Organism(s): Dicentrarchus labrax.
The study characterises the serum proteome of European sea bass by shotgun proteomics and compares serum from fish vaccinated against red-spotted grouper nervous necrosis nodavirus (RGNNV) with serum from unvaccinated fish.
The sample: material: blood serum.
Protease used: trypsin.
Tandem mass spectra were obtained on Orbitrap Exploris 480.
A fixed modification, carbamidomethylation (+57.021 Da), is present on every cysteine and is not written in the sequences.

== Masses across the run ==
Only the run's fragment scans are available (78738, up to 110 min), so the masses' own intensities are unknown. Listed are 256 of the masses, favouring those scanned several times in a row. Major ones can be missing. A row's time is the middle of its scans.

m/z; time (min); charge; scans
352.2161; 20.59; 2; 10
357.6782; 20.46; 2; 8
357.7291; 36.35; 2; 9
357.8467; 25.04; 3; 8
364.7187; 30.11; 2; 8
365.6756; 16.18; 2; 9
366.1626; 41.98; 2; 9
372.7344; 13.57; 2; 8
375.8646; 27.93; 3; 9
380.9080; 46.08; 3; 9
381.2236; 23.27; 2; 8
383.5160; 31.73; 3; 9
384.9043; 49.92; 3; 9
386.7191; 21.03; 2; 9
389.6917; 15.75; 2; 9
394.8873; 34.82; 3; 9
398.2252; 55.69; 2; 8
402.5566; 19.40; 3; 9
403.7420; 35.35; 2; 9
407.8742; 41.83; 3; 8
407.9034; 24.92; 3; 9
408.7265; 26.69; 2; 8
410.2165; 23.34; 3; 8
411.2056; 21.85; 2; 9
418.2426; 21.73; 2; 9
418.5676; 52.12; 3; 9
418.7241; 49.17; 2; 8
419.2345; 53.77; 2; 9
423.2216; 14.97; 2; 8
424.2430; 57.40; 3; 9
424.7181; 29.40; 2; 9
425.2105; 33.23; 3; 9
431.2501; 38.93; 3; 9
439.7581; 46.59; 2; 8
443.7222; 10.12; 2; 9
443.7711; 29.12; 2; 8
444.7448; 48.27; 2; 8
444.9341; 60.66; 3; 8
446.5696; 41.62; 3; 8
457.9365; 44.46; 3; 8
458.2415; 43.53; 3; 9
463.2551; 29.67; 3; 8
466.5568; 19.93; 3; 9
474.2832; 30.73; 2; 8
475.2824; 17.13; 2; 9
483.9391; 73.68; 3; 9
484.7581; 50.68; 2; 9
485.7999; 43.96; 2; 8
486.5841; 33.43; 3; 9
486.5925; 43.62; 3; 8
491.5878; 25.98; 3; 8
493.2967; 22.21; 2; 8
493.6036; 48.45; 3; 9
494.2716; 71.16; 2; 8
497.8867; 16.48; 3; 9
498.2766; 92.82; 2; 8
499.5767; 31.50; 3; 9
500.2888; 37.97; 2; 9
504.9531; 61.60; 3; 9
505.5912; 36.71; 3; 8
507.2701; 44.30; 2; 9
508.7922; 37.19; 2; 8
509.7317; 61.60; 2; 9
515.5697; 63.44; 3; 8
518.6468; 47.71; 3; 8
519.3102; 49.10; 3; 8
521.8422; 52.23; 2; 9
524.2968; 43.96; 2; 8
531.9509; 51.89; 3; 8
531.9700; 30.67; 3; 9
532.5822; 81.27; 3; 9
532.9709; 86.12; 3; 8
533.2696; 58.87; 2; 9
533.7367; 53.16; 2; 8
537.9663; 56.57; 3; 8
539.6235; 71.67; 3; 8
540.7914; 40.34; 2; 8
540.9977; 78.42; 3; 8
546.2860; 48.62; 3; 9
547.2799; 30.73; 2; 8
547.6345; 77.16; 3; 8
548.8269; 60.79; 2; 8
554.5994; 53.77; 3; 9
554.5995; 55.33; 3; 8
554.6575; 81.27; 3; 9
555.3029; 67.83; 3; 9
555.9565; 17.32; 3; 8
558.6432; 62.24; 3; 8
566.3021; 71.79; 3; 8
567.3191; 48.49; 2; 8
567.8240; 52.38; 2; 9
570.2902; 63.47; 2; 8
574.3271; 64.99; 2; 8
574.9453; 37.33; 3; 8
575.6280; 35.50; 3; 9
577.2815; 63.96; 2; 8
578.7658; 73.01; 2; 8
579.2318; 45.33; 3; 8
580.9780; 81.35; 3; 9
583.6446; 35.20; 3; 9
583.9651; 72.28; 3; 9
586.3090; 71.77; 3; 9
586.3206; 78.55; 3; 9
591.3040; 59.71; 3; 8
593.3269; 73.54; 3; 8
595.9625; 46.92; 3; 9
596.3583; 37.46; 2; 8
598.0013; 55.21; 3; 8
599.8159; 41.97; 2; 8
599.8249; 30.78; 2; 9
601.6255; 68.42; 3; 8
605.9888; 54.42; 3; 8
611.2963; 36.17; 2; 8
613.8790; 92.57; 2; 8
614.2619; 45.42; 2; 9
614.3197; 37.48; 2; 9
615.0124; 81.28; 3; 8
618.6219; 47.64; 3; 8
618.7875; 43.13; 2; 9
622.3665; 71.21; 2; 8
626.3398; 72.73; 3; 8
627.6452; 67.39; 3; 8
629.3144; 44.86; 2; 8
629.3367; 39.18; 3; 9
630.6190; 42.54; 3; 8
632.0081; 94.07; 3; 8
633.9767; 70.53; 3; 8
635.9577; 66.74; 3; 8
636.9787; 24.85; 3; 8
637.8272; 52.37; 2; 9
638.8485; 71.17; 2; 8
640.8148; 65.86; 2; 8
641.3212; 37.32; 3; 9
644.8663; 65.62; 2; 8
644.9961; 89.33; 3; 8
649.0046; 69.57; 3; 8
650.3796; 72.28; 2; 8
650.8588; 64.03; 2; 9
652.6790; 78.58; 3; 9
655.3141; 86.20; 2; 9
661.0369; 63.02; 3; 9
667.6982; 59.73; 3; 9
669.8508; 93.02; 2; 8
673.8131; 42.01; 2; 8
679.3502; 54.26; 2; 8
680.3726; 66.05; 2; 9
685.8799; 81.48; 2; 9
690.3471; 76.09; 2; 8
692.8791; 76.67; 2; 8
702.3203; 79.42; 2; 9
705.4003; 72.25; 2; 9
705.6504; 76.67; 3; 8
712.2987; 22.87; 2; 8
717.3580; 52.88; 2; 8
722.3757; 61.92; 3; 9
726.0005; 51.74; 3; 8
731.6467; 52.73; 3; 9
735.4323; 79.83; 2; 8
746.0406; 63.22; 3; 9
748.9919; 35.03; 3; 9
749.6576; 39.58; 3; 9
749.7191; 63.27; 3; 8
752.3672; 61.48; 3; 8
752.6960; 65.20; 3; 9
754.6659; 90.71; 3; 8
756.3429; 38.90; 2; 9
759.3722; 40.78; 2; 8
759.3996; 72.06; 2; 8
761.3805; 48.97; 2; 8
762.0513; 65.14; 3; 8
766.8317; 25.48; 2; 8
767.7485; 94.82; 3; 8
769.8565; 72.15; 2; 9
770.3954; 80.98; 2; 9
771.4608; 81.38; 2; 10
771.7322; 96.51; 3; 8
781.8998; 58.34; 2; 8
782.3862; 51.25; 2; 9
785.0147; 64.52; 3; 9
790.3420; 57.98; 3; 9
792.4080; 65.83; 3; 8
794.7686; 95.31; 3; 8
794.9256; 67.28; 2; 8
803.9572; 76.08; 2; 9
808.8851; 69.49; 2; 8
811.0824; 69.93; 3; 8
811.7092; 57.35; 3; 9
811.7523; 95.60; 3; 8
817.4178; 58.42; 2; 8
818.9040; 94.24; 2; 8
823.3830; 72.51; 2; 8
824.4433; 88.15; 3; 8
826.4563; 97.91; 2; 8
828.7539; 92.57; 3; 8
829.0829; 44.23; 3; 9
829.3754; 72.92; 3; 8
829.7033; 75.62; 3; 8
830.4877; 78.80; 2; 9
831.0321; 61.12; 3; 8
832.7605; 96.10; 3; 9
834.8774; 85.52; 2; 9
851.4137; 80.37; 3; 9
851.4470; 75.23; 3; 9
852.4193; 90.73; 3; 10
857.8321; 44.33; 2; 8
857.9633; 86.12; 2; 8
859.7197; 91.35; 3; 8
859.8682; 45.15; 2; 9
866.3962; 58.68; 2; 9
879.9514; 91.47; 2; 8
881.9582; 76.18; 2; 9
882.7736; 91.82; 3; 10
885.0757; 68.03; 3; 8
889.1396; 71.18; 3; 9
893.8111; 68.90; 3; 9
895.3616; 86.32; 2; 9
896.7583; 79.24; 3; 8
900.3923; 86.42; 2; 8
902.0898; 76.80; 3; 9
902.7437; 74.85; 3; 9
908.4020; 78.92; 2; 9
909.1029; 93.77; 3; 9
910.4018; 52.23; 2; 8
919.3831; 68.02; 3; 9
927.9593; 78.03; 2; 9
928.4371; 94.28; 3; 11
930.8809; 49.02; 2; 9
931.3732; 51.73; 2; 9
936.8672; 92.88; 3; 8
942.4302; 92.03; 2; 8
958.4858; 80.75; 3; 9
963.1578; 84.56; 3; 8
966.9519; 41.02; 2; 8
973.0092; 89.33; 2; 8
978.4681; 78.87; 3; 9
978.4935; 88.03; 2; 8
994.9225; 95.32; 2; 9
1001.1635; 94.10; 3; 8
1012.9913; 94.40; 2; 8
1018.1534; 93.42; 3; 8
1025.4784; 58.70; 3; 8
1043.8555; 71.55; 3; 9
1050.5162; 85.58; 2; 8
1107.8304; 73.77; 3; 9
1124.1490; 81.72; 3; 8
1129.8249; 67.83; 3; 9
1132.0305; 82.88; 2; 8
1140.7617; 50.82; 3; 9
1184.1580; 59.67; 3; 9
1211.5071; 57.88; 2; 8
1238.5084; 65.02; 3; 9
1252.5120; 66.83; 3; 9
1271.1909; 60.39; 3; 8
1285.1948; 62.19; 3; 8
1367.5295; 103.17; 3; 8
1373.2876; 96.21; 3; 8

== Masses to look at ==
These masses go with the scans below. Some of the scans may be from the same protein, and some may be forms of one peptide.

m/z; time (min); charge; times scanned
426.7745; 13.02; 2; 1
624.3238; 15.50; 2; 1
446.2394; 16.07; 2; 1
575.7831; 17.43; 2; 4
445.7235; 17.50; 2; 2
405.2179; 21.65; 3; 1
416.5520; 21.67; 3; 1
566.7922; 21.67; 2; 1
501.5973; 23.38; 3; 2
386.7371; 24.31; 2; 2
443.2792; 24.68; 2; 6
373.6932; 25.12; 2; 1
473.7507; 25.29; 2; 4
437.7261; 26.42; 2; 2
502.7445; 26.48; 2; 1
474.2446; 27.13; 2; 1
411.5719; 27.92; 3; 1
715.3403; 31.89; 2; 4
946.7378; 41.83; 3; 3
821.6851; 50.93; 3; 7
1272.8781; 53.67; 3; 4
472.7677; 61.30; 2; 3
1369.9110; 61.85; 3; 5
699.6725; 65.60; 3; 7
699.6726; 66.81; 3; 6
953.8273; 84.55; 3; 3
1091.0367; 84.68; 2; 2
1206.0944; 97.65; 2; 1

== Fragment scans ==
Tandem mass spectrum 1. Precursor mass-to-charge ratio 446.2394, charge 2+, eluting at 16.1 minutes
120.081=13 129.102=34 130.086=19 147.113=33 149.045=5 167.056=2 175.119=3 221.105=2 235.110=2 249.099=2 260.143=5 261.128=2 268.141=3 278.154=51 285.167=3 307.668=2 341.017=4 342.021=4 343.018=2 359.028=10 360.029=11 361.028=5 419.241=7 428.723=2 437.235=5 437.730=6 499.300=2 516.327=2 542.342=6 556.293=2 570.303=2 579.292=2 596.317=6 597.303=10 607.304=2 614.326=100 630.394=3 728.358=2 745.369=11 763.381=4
Candidates, best first:
#1 QRITDMK | 0.98
Peak labels: y1 +K at 147.113 | y2 +M at 278.154 | b2 +QR at 285.167 | b4 +IT at 499.300 | b5 +D at 614.326 | b5^2+ at 307.668 | b6 +M at 745.369 | y1-18 at 129.102 | y1-17 at 130.086 | y2-18 at 260.143 | y2-17 at 261.128 | b2-17 at 268.141 | b5-18 at 596.317 | b5-17 at 597.303 | p-18^2+ at 437.235 | p-17^2+ at 437.730

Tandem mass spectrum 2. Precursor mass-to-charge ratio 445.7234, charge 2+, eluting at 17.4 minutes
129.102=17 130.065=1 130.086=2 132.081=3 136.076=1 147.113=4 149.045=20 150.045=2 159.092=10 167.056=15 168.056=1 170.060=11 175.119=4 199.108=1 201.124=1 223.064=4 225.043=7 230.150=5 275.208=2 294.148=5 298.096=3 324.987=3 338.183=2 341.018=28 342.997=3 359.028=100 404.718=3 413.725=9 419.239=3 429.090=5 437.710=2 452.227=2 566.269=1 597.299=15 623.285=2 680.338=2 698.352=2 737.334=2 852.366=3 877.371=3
Candidates, best first:
#1 [Gln->pyro-Glu]-QRITDM[Oxidation]K | 0.90
Peak labels: y1 +K at 147.113 | y2 +M[Oxidation] at 294.148 | b5 at 597.299 | y1-18 at 129.102 | y1-17 at 130.086 | y2-64 at 230.150 | b6-64 at 680.338 | p-64^2+ at 413.725
Further peaks fit a co-eluting peptide: WCHDNGNNYR, charge 3, m/z 445.85; its peaks: y1 at 175.119 | y2 at 338.183 | y3 at 452.227 | y4 at 566.269 | y5 at 623.285 | y6 at 737.334

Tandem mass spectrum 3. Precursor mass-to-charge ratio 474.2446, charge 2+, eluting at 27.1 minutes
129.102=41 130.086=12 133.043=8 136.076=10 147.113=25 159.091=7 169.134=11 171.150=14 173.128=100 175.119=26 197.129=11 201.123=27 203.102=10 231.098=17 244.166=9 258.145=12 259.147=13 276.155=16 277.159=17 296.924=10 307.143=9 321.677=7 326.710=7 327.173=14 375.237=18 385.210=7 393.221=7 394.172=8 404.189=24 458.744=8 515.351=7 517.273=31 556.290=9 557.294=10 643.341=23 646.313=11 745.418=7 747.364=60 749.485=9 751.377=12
Candidates, best first:
#1 SITEIGGN[Deamidated]R | 0.98
Peak labels: y1 +R at 175.119 | y4 +GGN[Deamidated] at 404.189 | y5 +I at 517.273 | y6 +E at 646.313 | y7 +T at 747.364 | b2 +SI at 201.123 | a2 at 173.128 | internal TE-28 at 203.102 | internal TE at 231.098

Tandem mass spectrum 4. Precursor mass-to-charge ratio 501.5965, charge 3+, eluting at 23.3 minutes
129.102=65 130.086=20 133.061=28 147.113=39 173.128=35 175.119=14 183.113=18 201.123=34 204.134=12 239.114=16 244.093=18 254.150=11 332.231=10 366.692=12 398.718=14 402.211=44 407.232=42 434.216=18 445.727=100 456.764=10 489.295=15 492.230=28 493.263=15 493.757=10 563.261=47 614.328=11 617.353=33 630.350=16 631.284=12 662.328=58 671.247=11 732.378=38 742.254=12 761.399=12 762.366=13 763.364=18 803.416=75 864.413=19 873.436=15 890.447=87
Candidates, best first:
#1 DRVKDQVVEMQR | 0.90
Peak labels: y1 +R at 175.119 | y3 +MQ at 434.216 | y4 +E at 563.261 | y5 +V at 662.328 | y6 +V at 761.399 | b5 at 614.328
Further peaks fit a co-eluting peptide: LSADQWRK, charge 2, m/z 502.27; its peaks: y1 at 147.113 | b2 at 201.123 | y3 at 489.295 | y4 at 617.353 | y5 at 732.378 | y6 at 803.416 | y7 at 890.447

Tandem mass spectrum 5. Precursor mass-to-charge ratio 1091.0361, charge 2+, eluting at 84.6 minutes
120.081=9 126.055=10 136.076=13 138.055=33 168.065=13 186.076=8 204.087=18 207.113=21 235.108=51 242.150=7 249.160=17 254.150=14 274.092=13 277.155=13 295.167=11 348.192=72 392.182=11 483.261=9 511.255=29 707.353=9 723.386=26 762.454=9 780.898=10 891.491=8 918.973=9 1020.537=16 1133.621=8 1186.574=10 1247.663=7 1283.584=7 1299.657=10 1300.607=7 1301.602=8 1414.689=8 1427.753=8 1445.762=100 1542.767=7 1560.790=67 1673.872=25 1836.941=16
Candidates, best first:
#1 QISQLDSQSAQNIESVGTLY | 0.90
Peak labels: y2 +LY at 295.167 | b2 +QI at 242.150 | b11 at 1186.574 | b12 +N at 1300.607 | y2-18 at 277.155 | b12-17 at 1283.584 | imm. Y at 136.076 | b12 iso1 at 1301.602

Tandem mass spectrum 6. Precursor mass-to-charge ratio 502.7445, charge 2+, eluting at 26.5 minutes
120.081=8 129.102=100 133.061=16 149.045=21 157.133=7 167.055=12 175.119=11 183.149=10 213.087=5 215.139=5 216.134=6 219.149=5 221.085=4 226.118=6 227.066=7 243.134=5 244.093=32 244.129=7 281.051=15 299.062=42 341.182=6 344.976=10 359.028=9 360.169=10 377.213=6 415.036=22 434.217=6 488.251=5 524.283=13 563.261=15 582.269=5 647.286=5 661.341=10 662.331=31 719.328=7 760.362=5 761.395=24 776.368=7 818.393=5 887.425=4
Relative to scan 4, this peptide measures about 498.29 Da lighter. Recurring here: scan 4's y1, y3, y4, y5 and y6.
Candidates, best first:
#1 DQVVEMQR | 0.99
Peak labels: y1 +R at 175.119 | y3 +MQ at 434.217 | y4 +E at 563.261 | y5 +V at 662.331 | y6 +V at 761.395 | b2 +DQ at 244.093 | b2-17 at 227.066

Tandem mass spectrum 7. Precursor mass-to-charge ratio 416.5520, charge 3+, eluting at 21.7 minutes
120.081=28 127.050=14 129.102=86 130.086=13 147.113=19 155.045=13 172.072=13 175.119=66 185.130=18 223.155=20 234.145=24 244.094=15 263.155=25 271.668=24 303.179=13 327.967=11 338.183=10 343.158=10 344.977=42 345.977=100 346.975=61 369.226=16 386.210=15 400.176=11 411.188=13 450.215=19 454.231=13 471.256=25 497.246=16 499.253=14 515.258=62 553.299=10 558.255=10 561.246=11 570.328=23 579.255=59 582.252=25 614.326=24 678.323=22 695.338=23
Candidates, best first:
#1 VKDQVVEM[Oxidation]QR | 0.98
Peak labels: y1 +R at 175.119 | y2 +Q at 303.179 | y3 +M[Oxidation] at 450.215 | y4 +E at 579.255 | y5 +V at 678.323 | b4 at 471.256 | b5 +V at 570.328 | y4-64 at 515.258 | y4-18 at 561.246 | y5-64 at 614.326 | b4-17 at 454.231 | b5-17 at 553.299

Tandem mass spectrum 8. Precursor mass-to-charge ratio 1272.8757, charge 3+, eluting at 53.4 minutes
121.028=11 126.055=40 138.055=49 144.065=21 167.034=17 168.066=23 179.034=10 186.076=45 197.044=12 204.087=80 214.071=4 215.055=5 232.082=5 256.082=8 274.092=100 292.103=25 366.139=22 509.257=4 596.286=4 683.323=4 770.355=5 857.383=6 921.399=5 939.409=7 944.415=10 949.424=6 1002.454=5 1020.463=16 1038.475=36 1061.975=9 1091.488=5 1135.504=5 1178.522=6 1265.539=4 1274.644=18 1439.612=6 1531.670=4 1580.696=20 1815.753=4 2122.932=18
Candidates, best first: no peptide assigned

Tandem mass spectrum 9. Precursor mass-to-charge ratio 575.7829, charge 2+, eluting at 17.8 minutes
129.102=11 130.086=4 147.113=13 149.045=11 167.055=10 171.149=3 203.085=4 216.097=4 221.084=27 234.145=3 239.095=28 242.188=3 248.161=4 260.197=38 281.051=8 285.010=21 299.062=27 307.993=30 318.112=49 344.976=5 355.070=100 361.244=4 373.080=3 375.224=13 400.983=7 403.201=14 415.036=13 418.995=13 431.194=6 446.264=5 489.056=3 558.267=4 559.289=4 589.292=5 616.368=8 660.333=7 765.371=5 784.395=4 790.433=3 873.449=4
Candidates, best first:
#1 EGSSSSPATISK | 0.90
Peak labels: y1 +K at 147.113 | y2 +S at 234.145 | y6 at 616.368 | y8 +SS at 790.433 | y1-18 at 129.102 | y1-17 at 130.086

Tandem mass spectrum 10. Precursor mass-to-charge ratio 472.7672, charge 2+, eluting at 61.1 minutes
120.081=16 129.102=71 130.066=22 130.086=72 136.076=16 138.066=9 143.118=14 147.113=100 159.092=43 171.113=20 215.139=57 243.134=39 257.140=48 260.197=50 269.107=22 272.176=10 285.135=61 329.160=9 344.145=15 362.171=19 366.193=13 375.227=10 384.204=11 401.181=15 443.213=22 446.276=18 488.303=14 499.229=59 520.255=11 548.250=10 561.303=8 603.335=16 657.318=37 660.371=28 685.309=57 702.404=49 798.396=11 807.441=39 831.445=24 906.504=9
Candidates, best first:
#1 LEVDIDIK | 0.99
Peak labels: y1 +K at 147.113 | y2 +I at 260.197 | y3 +D at 375.227 | y4 +I at 488.303 | y5 +D at 603.335 | y6 +V at 702.404 | y7 +E at 831.445 | b2 +LE at 243.134 | y1-18 at 129.102 | y1-17 at 130.086 | a2 at 215.139 | internal EVD at 344.145 | internal VDID at 443.213

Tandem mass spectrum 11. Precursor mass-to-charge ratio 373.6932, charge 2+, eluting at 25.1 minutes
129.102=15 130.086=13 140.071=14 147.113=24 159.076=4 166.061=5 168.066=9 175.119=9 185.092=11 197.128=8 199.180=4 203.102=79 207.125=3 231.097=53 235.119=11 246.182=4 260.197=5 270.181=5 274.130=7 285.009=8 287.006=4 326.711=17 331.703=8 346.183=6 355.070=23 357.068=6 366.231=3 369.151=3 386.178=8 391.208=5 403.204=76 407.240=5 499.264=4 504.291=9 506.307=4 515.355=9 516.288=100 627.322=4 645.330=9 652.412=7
Candidates, best first:
#1 TEIGGNR | 0.99
Peak labels: y1 +R at 175.119 | y3 +GN at 346.183 | y4 +G at 403.204 | y5 +I at 516.288 | y6 +E at 645.330 | b2 +TE at 231.097 | y4-17 at 386.178 | y5-17 at 499.264 | y6-18 at 627.322 | a2 at 203.102

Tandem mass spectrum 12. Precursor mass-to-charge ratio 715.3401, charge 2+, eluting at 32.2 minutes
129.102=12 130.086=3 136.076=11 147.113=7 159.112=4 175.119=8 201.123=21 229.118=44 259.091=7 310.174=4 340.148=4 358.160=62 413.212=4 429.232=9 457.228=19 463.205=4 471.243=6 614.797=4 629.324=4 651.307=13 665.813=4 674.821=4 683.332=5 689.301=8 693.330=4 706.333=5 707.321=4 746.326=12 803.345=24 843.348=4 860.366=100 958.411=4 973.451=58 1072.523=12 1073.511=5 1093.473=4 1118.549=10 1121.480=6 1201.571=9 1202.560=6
Candidates, best first:
#1 VEEVIGGGPECQR | 0.99
Peak labels: y1 +R at 175.119 | y3 +CQ at 463.205 | y5 +PE at 689.301 | y6 +G at 746.326 | y7 +G at 803.345 | y8 +G at 860.366 | y9 +I at 973.451 | y10 +V at 1072.523 | y11 +E at 1201.571 | b2 +VE at 229.118 | b3 +E at 358.160 | b4 +V at 457.228 | y8-17 at 843.348 | b3-18 at 340.148 | a2 at 201.123 | a4 at 429.232 | p-18^2+ at 706.333 | internal EE at 259.091 | internal EEVI at 471.243

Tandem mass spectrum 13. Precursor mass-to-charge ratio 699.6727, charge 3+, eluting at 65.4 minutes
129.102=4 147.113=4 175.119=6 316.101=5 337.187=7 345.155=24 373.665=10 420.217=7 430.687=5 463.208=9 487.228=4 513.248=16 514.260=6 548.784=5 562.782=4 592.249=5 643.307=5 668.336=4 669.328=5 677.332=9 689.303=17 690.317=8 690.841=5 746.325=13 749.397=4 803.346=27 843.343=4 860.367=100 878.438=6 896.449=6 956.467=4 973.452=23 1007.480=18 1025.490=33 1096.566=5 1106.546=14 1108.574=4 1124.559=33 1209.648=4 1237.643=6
Compared with scan 12, the neutral mass is about 667.33 Da heavier. Shared peaks include scan 12's y1, y3, y5, y6, y7, y8 and y9. Shifted by that mass: that scan's b2 to 896.449 (b8 here), b3 to 1025.490 (b9 here), b4 to 1124.559 (b10 here).
Candidates, best first:
#1 EGPVERVEEVIGGGPECQR | 0.99
Peak labels: y1 +R at 175.119 | y3 +CQ at 463.208 | y4 +E at 592.249 | y5 +P at 689.303 | y5^2+ at 345.155 | y6 +G at 746.325 | y6^2+ at 373.665 | y7 +G at 803.346 | y8 +G at 860.367 | y8^2+ at 430.687 | y9 +I at 973.452 | y9^2+ at 487.228 | b6 at 668.336 | b8 +VE at 896.449 | b9 +E at 1025.490 | b9^2+ at 513.248 | b10 +V at 1124.559 | b10^2+ at 562.782 | b11 +I at 1237.643 | y8-17 at 843.343 | b7-18 at 749.397 | b8-18 at 878.438 | b9-18 at 1007.480 | b10-18 at 1106.546 | a10 at 1096.566 | a11 at 1209.648 | internal ERVE at 514.260

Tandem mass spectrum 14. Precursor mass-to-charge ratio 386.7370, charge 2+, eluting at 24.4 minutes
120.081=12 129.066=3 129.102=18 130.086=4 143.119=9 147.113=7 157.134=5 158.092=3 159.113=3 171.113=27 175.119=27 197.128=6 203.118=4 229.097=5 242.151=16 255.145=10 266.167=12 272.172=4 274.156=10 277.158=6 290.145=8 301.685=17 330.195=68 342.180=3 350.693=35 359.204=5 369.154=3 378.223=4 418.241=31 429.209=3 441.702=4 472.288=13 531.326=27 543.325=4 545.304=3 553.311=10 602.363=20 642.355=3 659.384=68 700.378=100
Candidates, best first:
#1 LGALKDR | 0.99
Peak labels: y1 +R at 175.119 | y2 +D at 290.145 | y3 +K at 418.241 | y4 +L at 531.326 | y4^2+ at 266.167 | y5 +A at 602.363 | y5^2+ at 301.685 | y6 +G at 659.384 | y6^2+ at 330.195 | b2 +LG at 171.113 | b3 +A at 242.151 | y1-17 at 158.092 | y6-17 at 642.355 | a2 at 143.119 | p-17^2+ at 378.223 | internal GA at 129.066

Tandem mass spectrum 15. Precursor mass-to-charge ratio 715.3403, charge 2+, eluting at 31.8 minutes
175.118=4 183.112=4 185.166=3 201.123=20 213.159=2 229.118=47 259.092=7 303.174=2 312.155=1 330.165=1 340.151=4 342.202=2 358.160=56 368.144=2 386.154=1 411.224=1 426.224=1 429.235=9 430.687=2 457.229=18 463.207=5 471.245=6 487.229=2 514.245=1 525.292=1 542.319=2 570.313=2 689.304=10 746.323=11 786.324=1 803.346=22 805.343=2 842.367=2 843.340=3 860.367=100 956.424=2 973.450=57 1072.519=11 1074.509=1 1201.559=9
Same precursor as scan 12 and at about the same time. Recurring here: scan 12's y3, y5, y6, y7, y8, y9, y10 and y11.
Candidates, best first:
#1 VEEVIGGGPECQR | 0.99
Peak labels: y1 +R at 175.118 | y2 +Q at 303.174 | y3 +C at 463.207 | y5 +PE at 689.304 | y6 +G at 746.323 | y7 +G at 803.346 | y8 +G at 860.367 | y8^2+ at 430.687 | y9 +I at 973.450 | y9^2+ at 487.229 | y10 +V at 1072.519 | y11 +E at 1201.559 | b2 +VE at 229.118 | b3 +E at 358.160 | b4 +V at 457.229 | b5 +I at 570.313 | y7-17 at 786.324 | y8-17 at 843.340 | y9-17 at 956.424 | b3-18 at 340.151 | a2 at 201.123 | a3 at 330.165 | a4 at 429.235 | a5 at 542.319 | internal VI-28 at 185.166 | internal VI at 213.159 | internal EE at 259.092 | internal EVI at 342.202 | internal EEVI at 471.245

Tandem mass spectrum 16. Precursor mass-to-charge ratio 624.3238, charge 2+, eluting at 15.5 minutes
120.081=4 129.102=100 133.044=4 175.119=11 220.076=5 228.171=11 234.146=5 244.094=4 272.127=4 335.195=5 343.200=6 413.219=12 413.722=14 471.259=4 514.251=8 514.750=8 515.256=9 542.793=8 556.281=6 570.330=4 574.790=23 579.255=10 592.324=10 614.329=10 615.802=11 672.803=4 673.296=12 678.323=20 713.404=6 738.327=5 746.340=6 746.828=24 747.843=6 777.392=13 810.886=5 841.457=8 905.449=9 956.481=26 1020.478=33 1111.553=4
Same neutral mass as scan 7, at another charge, but 6 min earlier. Shared peaks include scan 7's b4, b5, y1, y4 and y5.
Candidates, best first:
#1 VKDQVVEM[Oxidation]QR | 0.99
Peak labels: y1 +R at 175.119 | y4 +EM[Oxidation]Q at 579.255 | y5 +V at 678.323 | y6 +V at 777.392 | y7 +Q at 905.449 | y8 +D at 1020.478 | y9^2+ +K at 574.790 | b2 +VK at 228.171 | b3 +D at 343.200 | b4 +Q at 471.259 | b5 +V at 570.330 | y4-64 at 515.256 | y5-64 at 614.329 | y7-64 at 841.457 | y8-64 at 956.481 | y9-64^2+ at 542.793 | p-64^2+ at 592.324

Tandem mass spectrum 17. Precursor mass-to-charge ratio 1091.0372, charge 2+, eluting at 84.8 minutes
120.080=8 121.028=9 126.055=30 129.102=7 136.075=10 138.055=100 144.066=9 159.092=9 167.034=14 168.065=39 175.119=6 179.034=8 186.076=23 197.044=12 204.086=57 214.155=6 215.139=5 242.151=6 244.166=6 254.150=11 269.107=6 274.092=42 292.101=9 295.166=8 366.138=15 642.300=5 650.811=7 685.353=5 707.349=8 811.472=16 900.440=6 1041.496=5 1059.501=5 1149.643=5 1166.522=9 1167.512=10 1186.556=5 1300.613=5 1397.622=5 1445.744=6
The same precursor as scan 5 and at about the same time. The peaks in common include scan 5's b2, b11, b12 and y2.
Candidates, best first:
#1 QISQLDSQSAQNIESVGTLY | 0.90
Peak labels: y2 +LY at 295.166 | b2 +QI at 242.151 | b6 at 685.353 | b8 +SQ at 900.440 | b11 +SAQ at 1186.556 | b12 +N at 1300.613 | b10-17 at 1041.496 | a2 at 214.155 | imm. Y at 136.075

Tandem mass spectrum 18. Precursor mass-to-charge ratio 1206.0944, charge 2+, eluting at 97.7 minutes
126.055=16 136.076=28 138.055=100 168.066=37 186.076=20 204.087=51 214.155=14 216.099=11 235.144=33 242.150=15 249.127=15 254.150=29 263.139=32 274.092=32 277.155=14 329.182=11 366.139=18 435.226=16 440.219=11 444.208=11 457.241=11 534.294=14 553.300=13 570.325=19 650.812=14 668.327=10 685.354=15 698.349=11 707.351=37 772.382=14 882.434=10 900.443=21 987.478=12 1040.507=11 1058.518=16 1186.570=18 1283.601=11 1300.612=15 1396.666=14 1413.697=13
Compared with scan 17, the neutral mass is about 230.11 Da heavier. Shared peaks include that scan's b2, b6, b8, b11 and b12.
Candidates, best first:
#1 QISQLDSQSAQNIESVGTLYVM | 0.99
Peak labels: y2 +VM at 249.127 | b2 +QI at 242.150 | b3 +S at 329.182 | b4 +Q at 457.241 | b5 +L at 570.325 | b6 +D at 685.354 | b7 +S at 772.382 | b8 +Q at 900.443 | b9 +S at 987.478 | b10 +A at 1058.518 | b11 +Q at 1186.570 | b12 +N at 1300.612 | b13 +I at 1413.697 | b4-17 at 440.219 | b5-17 at 553.300 | b6-17 at 668.327 | b8-18 at 882.434 | b10-18 at 1040.507 | b13-17 at 1396.666 | a2 at 214.155 | internal GTLY at 435.226 | internal SQLD at 444.208 | imm. Y at 136.076

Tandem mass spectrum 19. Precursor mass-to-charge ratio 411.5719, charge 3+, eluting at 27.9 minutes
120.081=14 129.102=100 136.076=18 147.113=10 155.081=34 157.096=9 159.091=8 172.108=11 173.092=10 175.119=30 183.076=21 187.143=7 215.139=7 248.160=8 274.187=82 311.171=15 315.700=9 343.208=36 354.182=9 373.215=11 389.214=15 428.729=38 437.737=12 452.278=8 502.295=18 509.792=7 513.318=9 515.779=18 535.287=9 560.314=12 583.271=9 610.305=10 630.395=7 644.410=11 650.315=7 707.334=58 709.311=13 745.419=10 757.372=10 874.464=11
Candidates, best first:
#1 ITDMKIKIDR | 0.90
Peak labels: y1 +R at 175.119 | y5 at 644.410 | y7^2+ +MK at 452.278 | y8^2+ +D at 509.792 | y9^2+ +T at 560.314 | b2 +IT at 215.139 | y4-18 at 513.318 | a2 at 187.143
Further peaks fit a co-eluting peptide: EAGVEDKIDVR, charge 3, m/z 410.88; its peaks: y2 at 274.187 | y3 at 389.214 | y5 at 630.395 | y6 at 745.419 | y7 at 874.464

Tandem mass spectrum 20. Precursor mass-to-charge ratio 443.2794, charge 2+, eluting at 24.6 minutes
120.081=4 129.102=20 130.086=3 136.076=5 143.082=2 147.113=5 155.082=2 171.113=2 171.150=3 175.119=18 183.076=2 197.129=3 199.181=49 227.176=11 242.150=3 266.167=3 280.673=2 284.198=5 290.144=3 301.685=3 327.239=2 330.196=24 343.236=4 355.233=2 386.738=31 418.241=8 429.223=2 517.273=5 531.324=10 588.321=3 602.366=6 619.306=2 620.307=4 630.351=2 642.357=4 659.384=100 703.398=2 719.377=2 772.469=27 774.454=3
Against scan 14, the neutral mass is about 113.08 Da heavier. Shared peaks include scan 14's y2, y3, y4, y4^2+, y5, y5^2+, y6 and y6^2+. Moved by the same mass: that scan's b2 to 284.198 (b3 here), b3 to 355.233 (b4 here).
Candidates, best first:
#1 ILGALKDR | 0.99
Peak labels: y1 +R at 175.119 | y2 +D at 290.144 | y3 +K at 418.241 | y4 +L at 531.324 | y4^2+ at 266.167 | y5 +A at 602.366 | y5^2+ at 301.685 | y6 +G at 659.384 | y6^2+ at 330.196 | y7 +L at 772.469 | y7^2+ at 386.738 | b2 +IL at 227.176 | b3 +G at 284.198 | b4 +A at 355.233 | y6-17 at 642.357 | a2 at 199.181 | a4 at 327.239 | internal LG at 171.113 | internal LGA at 242.150

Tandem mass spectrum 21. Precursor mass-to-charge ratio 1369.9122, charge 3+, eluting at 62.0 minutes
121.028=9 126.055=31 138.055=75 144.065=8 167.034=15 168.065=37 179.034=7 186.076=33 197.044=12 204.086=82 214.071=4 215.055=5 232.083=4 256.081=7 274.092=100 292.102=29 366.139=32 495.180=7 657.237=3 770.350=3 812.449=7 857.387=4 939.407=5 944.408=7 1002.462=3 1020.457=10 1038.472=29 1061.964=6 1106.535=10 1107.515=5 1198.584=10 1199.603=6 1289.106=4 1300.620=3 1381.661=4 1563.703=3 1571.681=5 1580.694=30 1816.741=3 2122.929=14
Candidates, best first: no peptide assigned

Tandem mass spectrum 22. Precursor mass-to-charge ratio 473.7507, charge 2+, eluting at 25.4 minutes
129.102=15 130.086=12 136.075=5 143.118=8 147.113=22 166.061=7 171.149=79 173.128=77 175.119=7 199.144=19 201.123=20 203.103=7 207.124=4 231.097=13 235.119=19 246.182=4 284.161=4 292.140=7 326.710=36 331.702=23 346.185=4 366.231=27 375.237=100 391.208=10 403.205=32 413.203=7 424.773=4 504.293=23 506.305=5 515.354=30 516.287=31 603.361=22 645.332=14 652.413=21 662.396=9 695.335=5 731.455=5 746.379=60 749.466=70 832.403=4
Compared with scan 3, this peptide measures about 0.99 Da lighter. Shared peaks include scan 3's b2 and y1. Moved by the same mass: scan 3's y4 to 403.205, y5 to 516.287, y6 to 645.332, y7 to 746.379.
Candidates, best first:
#1 SITEIGGNR | 0.99
Peak labels: y1 +R at 175.119 | y3 +GN at 346.185 | y4 +G at 403.205 | y5 +I at 516.287 | y6 +E at 645.332 | y7 +T at 746.379 | b2 +SI at 201.123 | b3-18 at 284.161 | b4-18 at 413.203 | a2 at 173.128

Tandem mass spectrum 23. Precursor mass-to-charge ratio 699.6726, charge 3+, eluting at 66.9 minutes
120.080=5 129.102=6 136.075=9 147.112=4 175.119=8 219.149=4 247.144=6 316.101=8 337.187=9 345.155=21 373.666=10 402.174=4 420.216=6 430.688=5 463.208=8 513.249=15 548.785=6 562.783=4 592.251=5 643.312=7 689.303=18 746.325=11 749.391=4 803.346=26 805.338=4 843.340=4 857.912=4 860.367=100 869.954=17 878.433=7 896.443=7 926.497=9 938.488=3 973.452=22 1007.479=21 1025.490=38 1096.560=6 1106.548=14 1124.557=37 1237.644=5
The same precursor as scan 13. Recurring here: scan 13's y5, y5^2+, y6, y6^2+, y7, y8, y8^2+ and y9.
Candidates, best first:
#1 EGPVERVEEVIGGGPECQR | 0.99
Peak labels: y1 +R at 175.119 | y3 +CQ at 463.208 | y4 +E at 592.251 | y5 +P at 689.303 | y5^2+ at 345.155 | y6 +G at 746.325 | y6^2+ at 373.666 | y7 +G at 803.346 | y7^2+ at 402.174 | y8 +G at 860.367 | y8^2+ at 430.688 | y9 +I at 973.452 | y15^2+ at 857.912 | b8 at 896.443 | b9 +E at 1025.490 | b9^2+ at 513.249 | b10 +V at 1124.557 | b10^2+ at 562.783 | b11 +I at 1237.644 | y8-17 at 843.340 | b7-18 at 749.391 | b8-18 at 878.433 | b9-18 at 1007.479 | b10-18 at 1106.548 | a10 at 1096.560

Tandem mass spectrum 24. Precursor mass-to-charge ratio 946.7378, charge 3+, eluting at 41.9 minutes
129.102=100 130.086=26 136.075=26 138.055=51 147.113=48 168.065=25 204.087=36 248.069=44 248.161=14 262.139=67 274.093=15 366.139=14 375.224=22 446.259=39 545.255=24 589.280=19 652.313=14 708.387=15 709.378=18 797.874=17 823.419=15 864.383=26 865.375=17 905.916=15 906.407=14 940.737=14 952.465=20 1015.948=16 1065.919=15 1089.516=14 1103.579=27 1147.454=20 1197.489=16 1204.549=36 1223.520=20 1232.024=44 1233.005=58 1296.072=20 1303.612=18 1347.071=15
Candidates, best first:
#1 SCKGSCQGYSEYQVDHEDYVALDK | 0.99
Peak labels: y1 +K at 147.113 | y2 +D at 262.139 | y3 +L at 375.224 | y4 +A at 446.259 | y6 +YV at 708.387 | y7 +D at 823.419 | y8 +E at 952.465 | y9 +H at 1089.516 | y9^2+ at 545.255 | y10 +D at 1204.549 | y11 +V at 1303.612 | y11^2+ at 652.313 | y13^2+ +YQ at 797.874 | y15^2+ +SE at 905.916 | y17^2+ +GY at 1015.948 | y21^2+ at 1232.024 | y22^2+ +K at 1296.072 | y22^3+ at 864.383 | b2 +SC at 248.069 | b18^2+ at 1065.919 | b19^2+ +Y at 1147.454 | y1-18 at 129.102 | y1-17 at 130.086 | y21-17^2+ at 1223.520 | p-18^3+ at 940.737 | imm. Y at 136.075

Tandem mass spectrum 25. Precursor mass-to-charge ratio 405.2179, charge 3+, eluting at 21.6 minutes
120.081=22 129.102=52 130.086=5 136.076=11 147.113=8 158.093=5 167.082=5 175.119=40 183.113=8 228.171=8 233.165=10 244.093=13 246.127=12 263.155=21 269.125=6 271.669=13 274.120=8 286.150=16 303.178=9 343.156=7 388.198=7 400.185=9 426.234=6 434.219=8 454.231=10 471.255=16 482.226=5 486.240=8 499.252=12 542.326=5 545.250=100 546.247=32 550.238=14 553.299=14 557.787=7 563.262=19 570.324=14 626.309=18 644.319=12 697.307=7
Against scan 16, the neutral mass is about 34.00 Da lighter. Recurring here: scan 16's b2, b4, b5 and y1. Moved by the same mass, divided by the ion's charge: that scan's y4 to 545.250, y5 to 644.319, y9^2+ to 557.787.
Candidates, best first:
#1 VKDQVVE[Dehydrated]MQR | 0.80
#2 other | 0.20
Peak labels: y1 +R at 175.119 | y2 +Q at 303.178 | y3 +M at 434.219 | y4 +E[Dehydrated] at 545.250 | y5 +V at 644.319 | y9^2+ at 557.787 | b2 +VK at 228.171 | b4 +DQ at 471.255 | b5 +V at 570.324 | y1-17 at 158.093 | y2-17 at 286.150 | y5-18 at 626.309 | b4-17 at 454.231 | b5-17 at 553.299 | a5 at 542.326 | internal DQ at 244.093

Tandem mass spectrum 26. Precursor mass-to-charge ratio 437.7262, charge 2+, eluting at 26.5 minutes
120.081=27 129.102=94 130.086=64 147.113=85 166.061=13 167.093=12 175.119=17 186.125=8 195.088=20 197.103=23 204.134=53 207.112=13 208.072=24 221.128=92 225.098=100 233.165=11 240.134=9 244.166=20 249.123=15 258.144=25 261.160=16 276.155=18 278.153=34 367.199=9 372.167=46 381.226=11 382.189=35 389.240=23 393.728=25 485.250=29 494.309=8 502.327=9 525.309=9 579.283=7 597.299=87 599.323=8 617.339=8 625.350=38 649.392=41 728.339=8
Against scan 2, the neutral mass is about 15.99 Da lighter. Shared peaks include that scan's b5 and y1. Moved by the same mass: scan 2's y2 to 278.153.
Candidates, best first:
#1 [Gln->pyro-Glu]-QRITDMK | 0.90
Peak labels: y1 +K at 147.113 | y2 +M at 278.153 | b3 +[Gln->pyro-Glu]-QRI at 381.226 | b5 +TD at 597.299 | b6 +M at 728.339 | y1-18 at 129.102 | y1-17 at 130.086 | b5-18 at 579.283

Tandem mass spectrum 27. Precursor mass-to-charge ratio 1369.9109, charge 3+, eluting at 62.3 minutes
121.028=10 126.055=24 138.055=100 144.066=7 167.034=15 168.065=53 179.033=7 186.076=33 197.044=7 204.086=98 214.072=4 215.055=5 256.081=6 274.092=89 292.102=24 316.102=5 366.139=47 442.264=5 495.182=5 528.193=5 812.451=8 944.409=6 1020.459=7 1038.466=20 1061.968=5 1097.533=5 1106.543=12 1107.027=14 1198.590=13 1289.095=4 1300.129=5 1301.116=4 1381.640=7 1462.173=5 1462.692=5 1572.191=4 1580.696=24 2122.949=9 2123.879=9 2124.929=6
Candidates, best first: unassigned

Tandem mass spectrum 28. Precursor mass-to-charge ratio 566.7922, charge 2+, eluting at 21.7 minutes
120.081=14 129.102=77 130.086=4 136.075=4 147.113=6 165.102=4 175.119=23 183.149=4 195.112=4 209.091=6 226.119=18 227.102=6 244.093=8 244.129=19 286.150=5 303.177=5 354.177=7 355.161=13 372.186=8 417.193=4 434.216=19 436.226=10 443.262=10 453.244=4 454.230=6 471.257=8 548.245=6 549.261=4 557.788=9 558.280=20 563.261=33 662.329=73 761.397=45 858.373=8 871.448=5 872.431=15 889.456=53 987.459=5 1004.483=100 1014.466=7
Compared with scan 6, the neutral mass is about 128.10 Da heavier. Recurring here: that scan's y1, y3, y4, y5 and y6. Moved by the same mass: scan 6's b2 to 372.186 (b3 here).
Candidates, best first:
#1 KDQVVEMQR | 0.99
Peak labels: y1 +R at 175.119 | y2 +Q at 303.177 | y3 +M at 434.216 | y4 +E at 563.261 | y5 +V at 662.329 | y6 +V at 761.397 | y7 +Q at 889.456 | y8 +D at 1004.483 | b2 +KD at 244.129 | b3 +Q at 372.186 | b4 +V at 471.257 | y2-17 at 286.150 | y3-17 at 417.193 | y7-18 at 871.448 | y7-17 at 872.431 | y7-18^2+ at 436.226 | y8-17 at 987.459 | b2-18 at 226.119 | b2-17 at 227.102 | b3-18 at 354.177 | b3-17 at 355.161 | b4-18 at 453.244 | b4-17 at 454.230 | a4 at 443.262 | p-18^2+ at 557.788 | p-17^2+ at 558.280 | internal DQ at 244.093

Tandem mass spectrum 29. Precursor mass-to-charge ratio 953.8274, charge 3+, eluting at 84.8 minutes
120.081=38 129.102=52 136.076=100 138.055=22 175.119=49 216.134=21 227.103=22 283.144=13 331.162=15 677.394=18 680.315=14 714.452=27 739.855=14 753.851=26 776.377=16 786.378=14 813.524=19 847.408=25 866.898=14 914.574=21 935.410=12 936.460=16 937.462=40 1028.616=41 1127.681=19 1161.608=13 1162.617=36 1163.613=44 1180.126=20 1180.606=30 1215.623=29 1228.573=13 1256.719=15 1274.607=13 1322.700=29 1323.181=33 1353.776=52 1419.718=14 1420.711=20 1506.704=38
Candidates, best first:
#1 SKDVAAQQREDMFPEVNTVALILER | 0.99
Peak labels: y1 +R at 175.119 | y6 at 714.452 | y7 +V at 813.524 | y8 +T at 914.574 | y9 +N at 1028.616 | y10 +V at 1127.681 | y11 +E at 1256.719 | y12 +P at 1353.776 | y12^2+ at 677.394 | y20^2+ at 1180.126 | y21^2+ +A at 1215.623 | b2 +SK at 216.134 | b3 +D at 331.162 | b11 at 1228.573 | b12^2+ +M at 680.315 | b13 +F at 1506.704 | b13^2+ at 753.851 | b15^2+ +PE at 866.898 | internal PE at 227.103 | imm. F at 120.081

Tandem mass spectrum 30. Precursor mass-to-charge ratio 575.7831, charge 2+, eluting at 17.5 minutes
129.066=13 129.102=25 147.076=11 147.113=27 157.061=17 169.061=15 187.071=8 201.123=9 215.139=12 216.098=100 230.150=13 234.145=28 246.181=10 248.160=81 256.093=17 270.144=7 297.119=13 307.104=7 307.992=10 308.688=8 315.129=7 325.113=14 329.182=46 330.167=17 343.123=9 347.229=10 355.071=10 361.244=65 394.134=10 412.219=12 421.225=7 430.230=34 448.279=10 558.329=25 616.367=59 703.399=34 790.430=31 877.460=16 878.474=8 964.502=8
Same precursor as scan 9 and at about the same time. The peaks in common include that scan's y1, y2, y6 and y8.
Candidates, best first:
#1 EGSSSSPATISK | 0.99
Peak labels: y1 +K at 147.113 | y2 +S at 234.145 | y3 +I at 347.229 | y4 +T at 448.279 | y6 +PA at 616.367 | y6^2+ at 308.688 | y7 +S at 703.399 | y8 +S at 790.430 | y9 +S at 877.460 | y10 +S at 964.502 | b2 +EG at 187.071 | y1-18 at 129.102 | y9-18^2+ at 430.230 | b2-18 at 169.061 | b3-18 at 256.093 | b4-18 at 343.123 | internal PAT at 270.144

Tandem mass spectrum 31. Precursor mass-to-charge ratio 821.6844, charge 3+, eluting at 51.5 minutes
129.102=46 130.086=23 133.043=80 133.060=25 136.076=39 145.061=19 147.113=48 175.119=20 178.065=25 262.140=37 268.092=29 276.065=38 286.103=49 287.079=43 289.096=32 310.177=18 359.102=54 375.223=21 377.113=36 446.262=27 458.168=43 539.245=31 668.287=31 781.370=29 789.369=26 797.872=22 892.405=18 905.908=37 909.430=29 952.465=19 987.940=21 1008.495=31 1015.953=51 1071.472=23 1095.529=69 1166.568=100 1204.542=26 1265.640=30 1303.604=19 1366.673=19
Relative to scan 24, the neutral mass is about 375.16 Da lighter. Shared peaks include that scan's y3, y4, y8, y10, y11, y13^2+, y15^2+ and y17^2+.
Candidates, best first:
#1 GSCQGYSEYQVDHEDYVALDK | 0.99
Peak labels: y1 +K at 147.113 | y2 +D at 262.140 | y3 +L at 375.223 | y4 +A at 446.262 | y8 at 952.465 | y10 +DH at 1204.542 | y11 +V at 1303.604 | y13^2+ +YQ at 797.872 | y15^2+ +SE at 905.908 | y17^2+ +GY at 1015.953 | b2 +GS at 145.061 | y1-18 at 129.102 | y1-17 at 130.086 | y13-17^2+ at 789.369 | y18-17^2+ at 1071.472 | b3-18 at 287.079 | imm. C(cam) at 133.043 | imm. Y at 136.076

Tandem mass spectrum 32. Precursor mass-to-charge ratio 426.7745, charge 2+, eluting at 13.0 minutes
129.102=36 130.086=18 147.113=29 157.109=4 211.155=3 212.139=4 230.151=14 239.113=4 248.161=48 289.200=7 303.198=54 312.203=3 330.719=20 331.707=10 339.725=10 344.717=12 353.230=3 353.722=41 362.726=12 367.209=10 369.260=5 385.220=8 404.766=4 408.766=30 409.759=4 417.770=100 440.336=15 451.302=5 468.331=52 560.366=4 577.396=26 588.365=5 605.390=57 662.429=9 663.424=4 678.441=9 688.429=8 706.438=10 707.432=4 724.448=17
Candidates, best first:
#1 RVIVHTK | 0.98
Peak labels: y1 +K at 147.113 | y2 +T at 248.161 | y3 +H at 385.220 | b3 +RVI at 369.260 | b4 +V at 468.331 | b5 +H at 605.390 | b5^2+ at 303.198 | b6 +T at 706.438 | b6^2+ at 353.722 | y1-18 at 129.102 | y1-17 at 130.086 | y2-18 at 230.151 | y3-18 at 367.209 | b4-17 at 451.302 | b5-17 at 588.365 | b6-18 at 688.429 | b6-18^2+ at 344.717 | a4 at 440.336 | a5 at 577.396 | a6 at 678.441 | p-18^2+ at 417.770 | internal HT at 239.113

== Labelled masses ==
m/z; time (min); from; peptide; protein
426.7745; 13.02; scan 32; RVIVHTK; fga
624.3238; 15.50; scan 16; VKDQVVEM[Oxidation]QR; fga
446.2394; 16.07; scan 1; QRITDMK; fga
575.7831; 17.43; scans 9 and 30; EGSSSSPATISK; fga
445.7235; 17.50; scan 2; [Gln->pyro-Glu]-QRITDM[Oxidation]K; fga
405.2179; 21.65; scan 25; VKDQVVE[Dehydrated]MQR (uncertain); fga, if the peptide is right
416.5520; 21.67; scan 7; VKDQVVEM[Oxidation]QR; fga
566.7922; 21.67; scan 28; KDQVVEMQR; fga
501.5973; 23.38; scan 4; DRVKDQVVEMQR; fga
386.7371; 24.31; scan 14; LGALKDR; fga
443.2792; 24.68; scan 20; ILGALKDR; fga
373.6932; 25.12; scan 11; TEIGGNR; fga
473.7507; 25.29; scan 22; SITEIGGNR; fga
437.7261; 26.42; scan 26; [Gln->pyro-Glu]-QRITDMK; fga
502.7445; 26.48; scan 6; DQVVEMQR; fga
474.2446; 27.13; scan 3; SITEIGGN[Deamidated]R; fga
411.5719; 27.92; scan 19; ITDMKIKIDR; fga
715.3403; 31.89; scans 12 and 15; VEEVIGGGPECQR; fga
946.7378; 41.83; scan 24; SCKGSCQGYSEYQVDHEDYVALDK; fga
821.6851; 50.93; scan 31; GSCQGYSEYQVDHEDYVALDK; fga
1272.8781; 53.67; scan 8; unlabelled; -
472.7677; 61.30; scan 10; LEVDIDIK; fga
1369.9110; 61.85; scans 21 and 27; unlabelled; -
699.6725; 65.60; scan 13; EGPVERVEEVIGGGPECQR; fga
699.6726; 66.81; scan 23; EGPVERVEEVIGGGPECQR; fga
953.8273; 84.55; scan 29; SKDVAAQQREDMFPEVNTVALILER; fga
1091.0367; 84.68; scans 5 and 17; QISQLDSQSAQNIESVGTLY; fga
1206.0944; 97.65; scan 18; QISQLDSQSAQNIESVGTLYVM; fga

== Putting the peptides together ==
- Scans 1, 2, 3, 4, 5, 6, 7, 9, 10, 11, 12, 13, 14, 15, 16, 17, 18, 19, 20, 22, 23, 24, 26, 28, 29, 30, 31 and 32: 20 peptides of Fibrinogen C-terminal domain-containing protein (fga, A0A8C4DM08). These scans cover residues 130-141, 145-170, 173-218, 234-270, 304-312 and 345-370 of its 696 residues. Scan 25 may belong here too.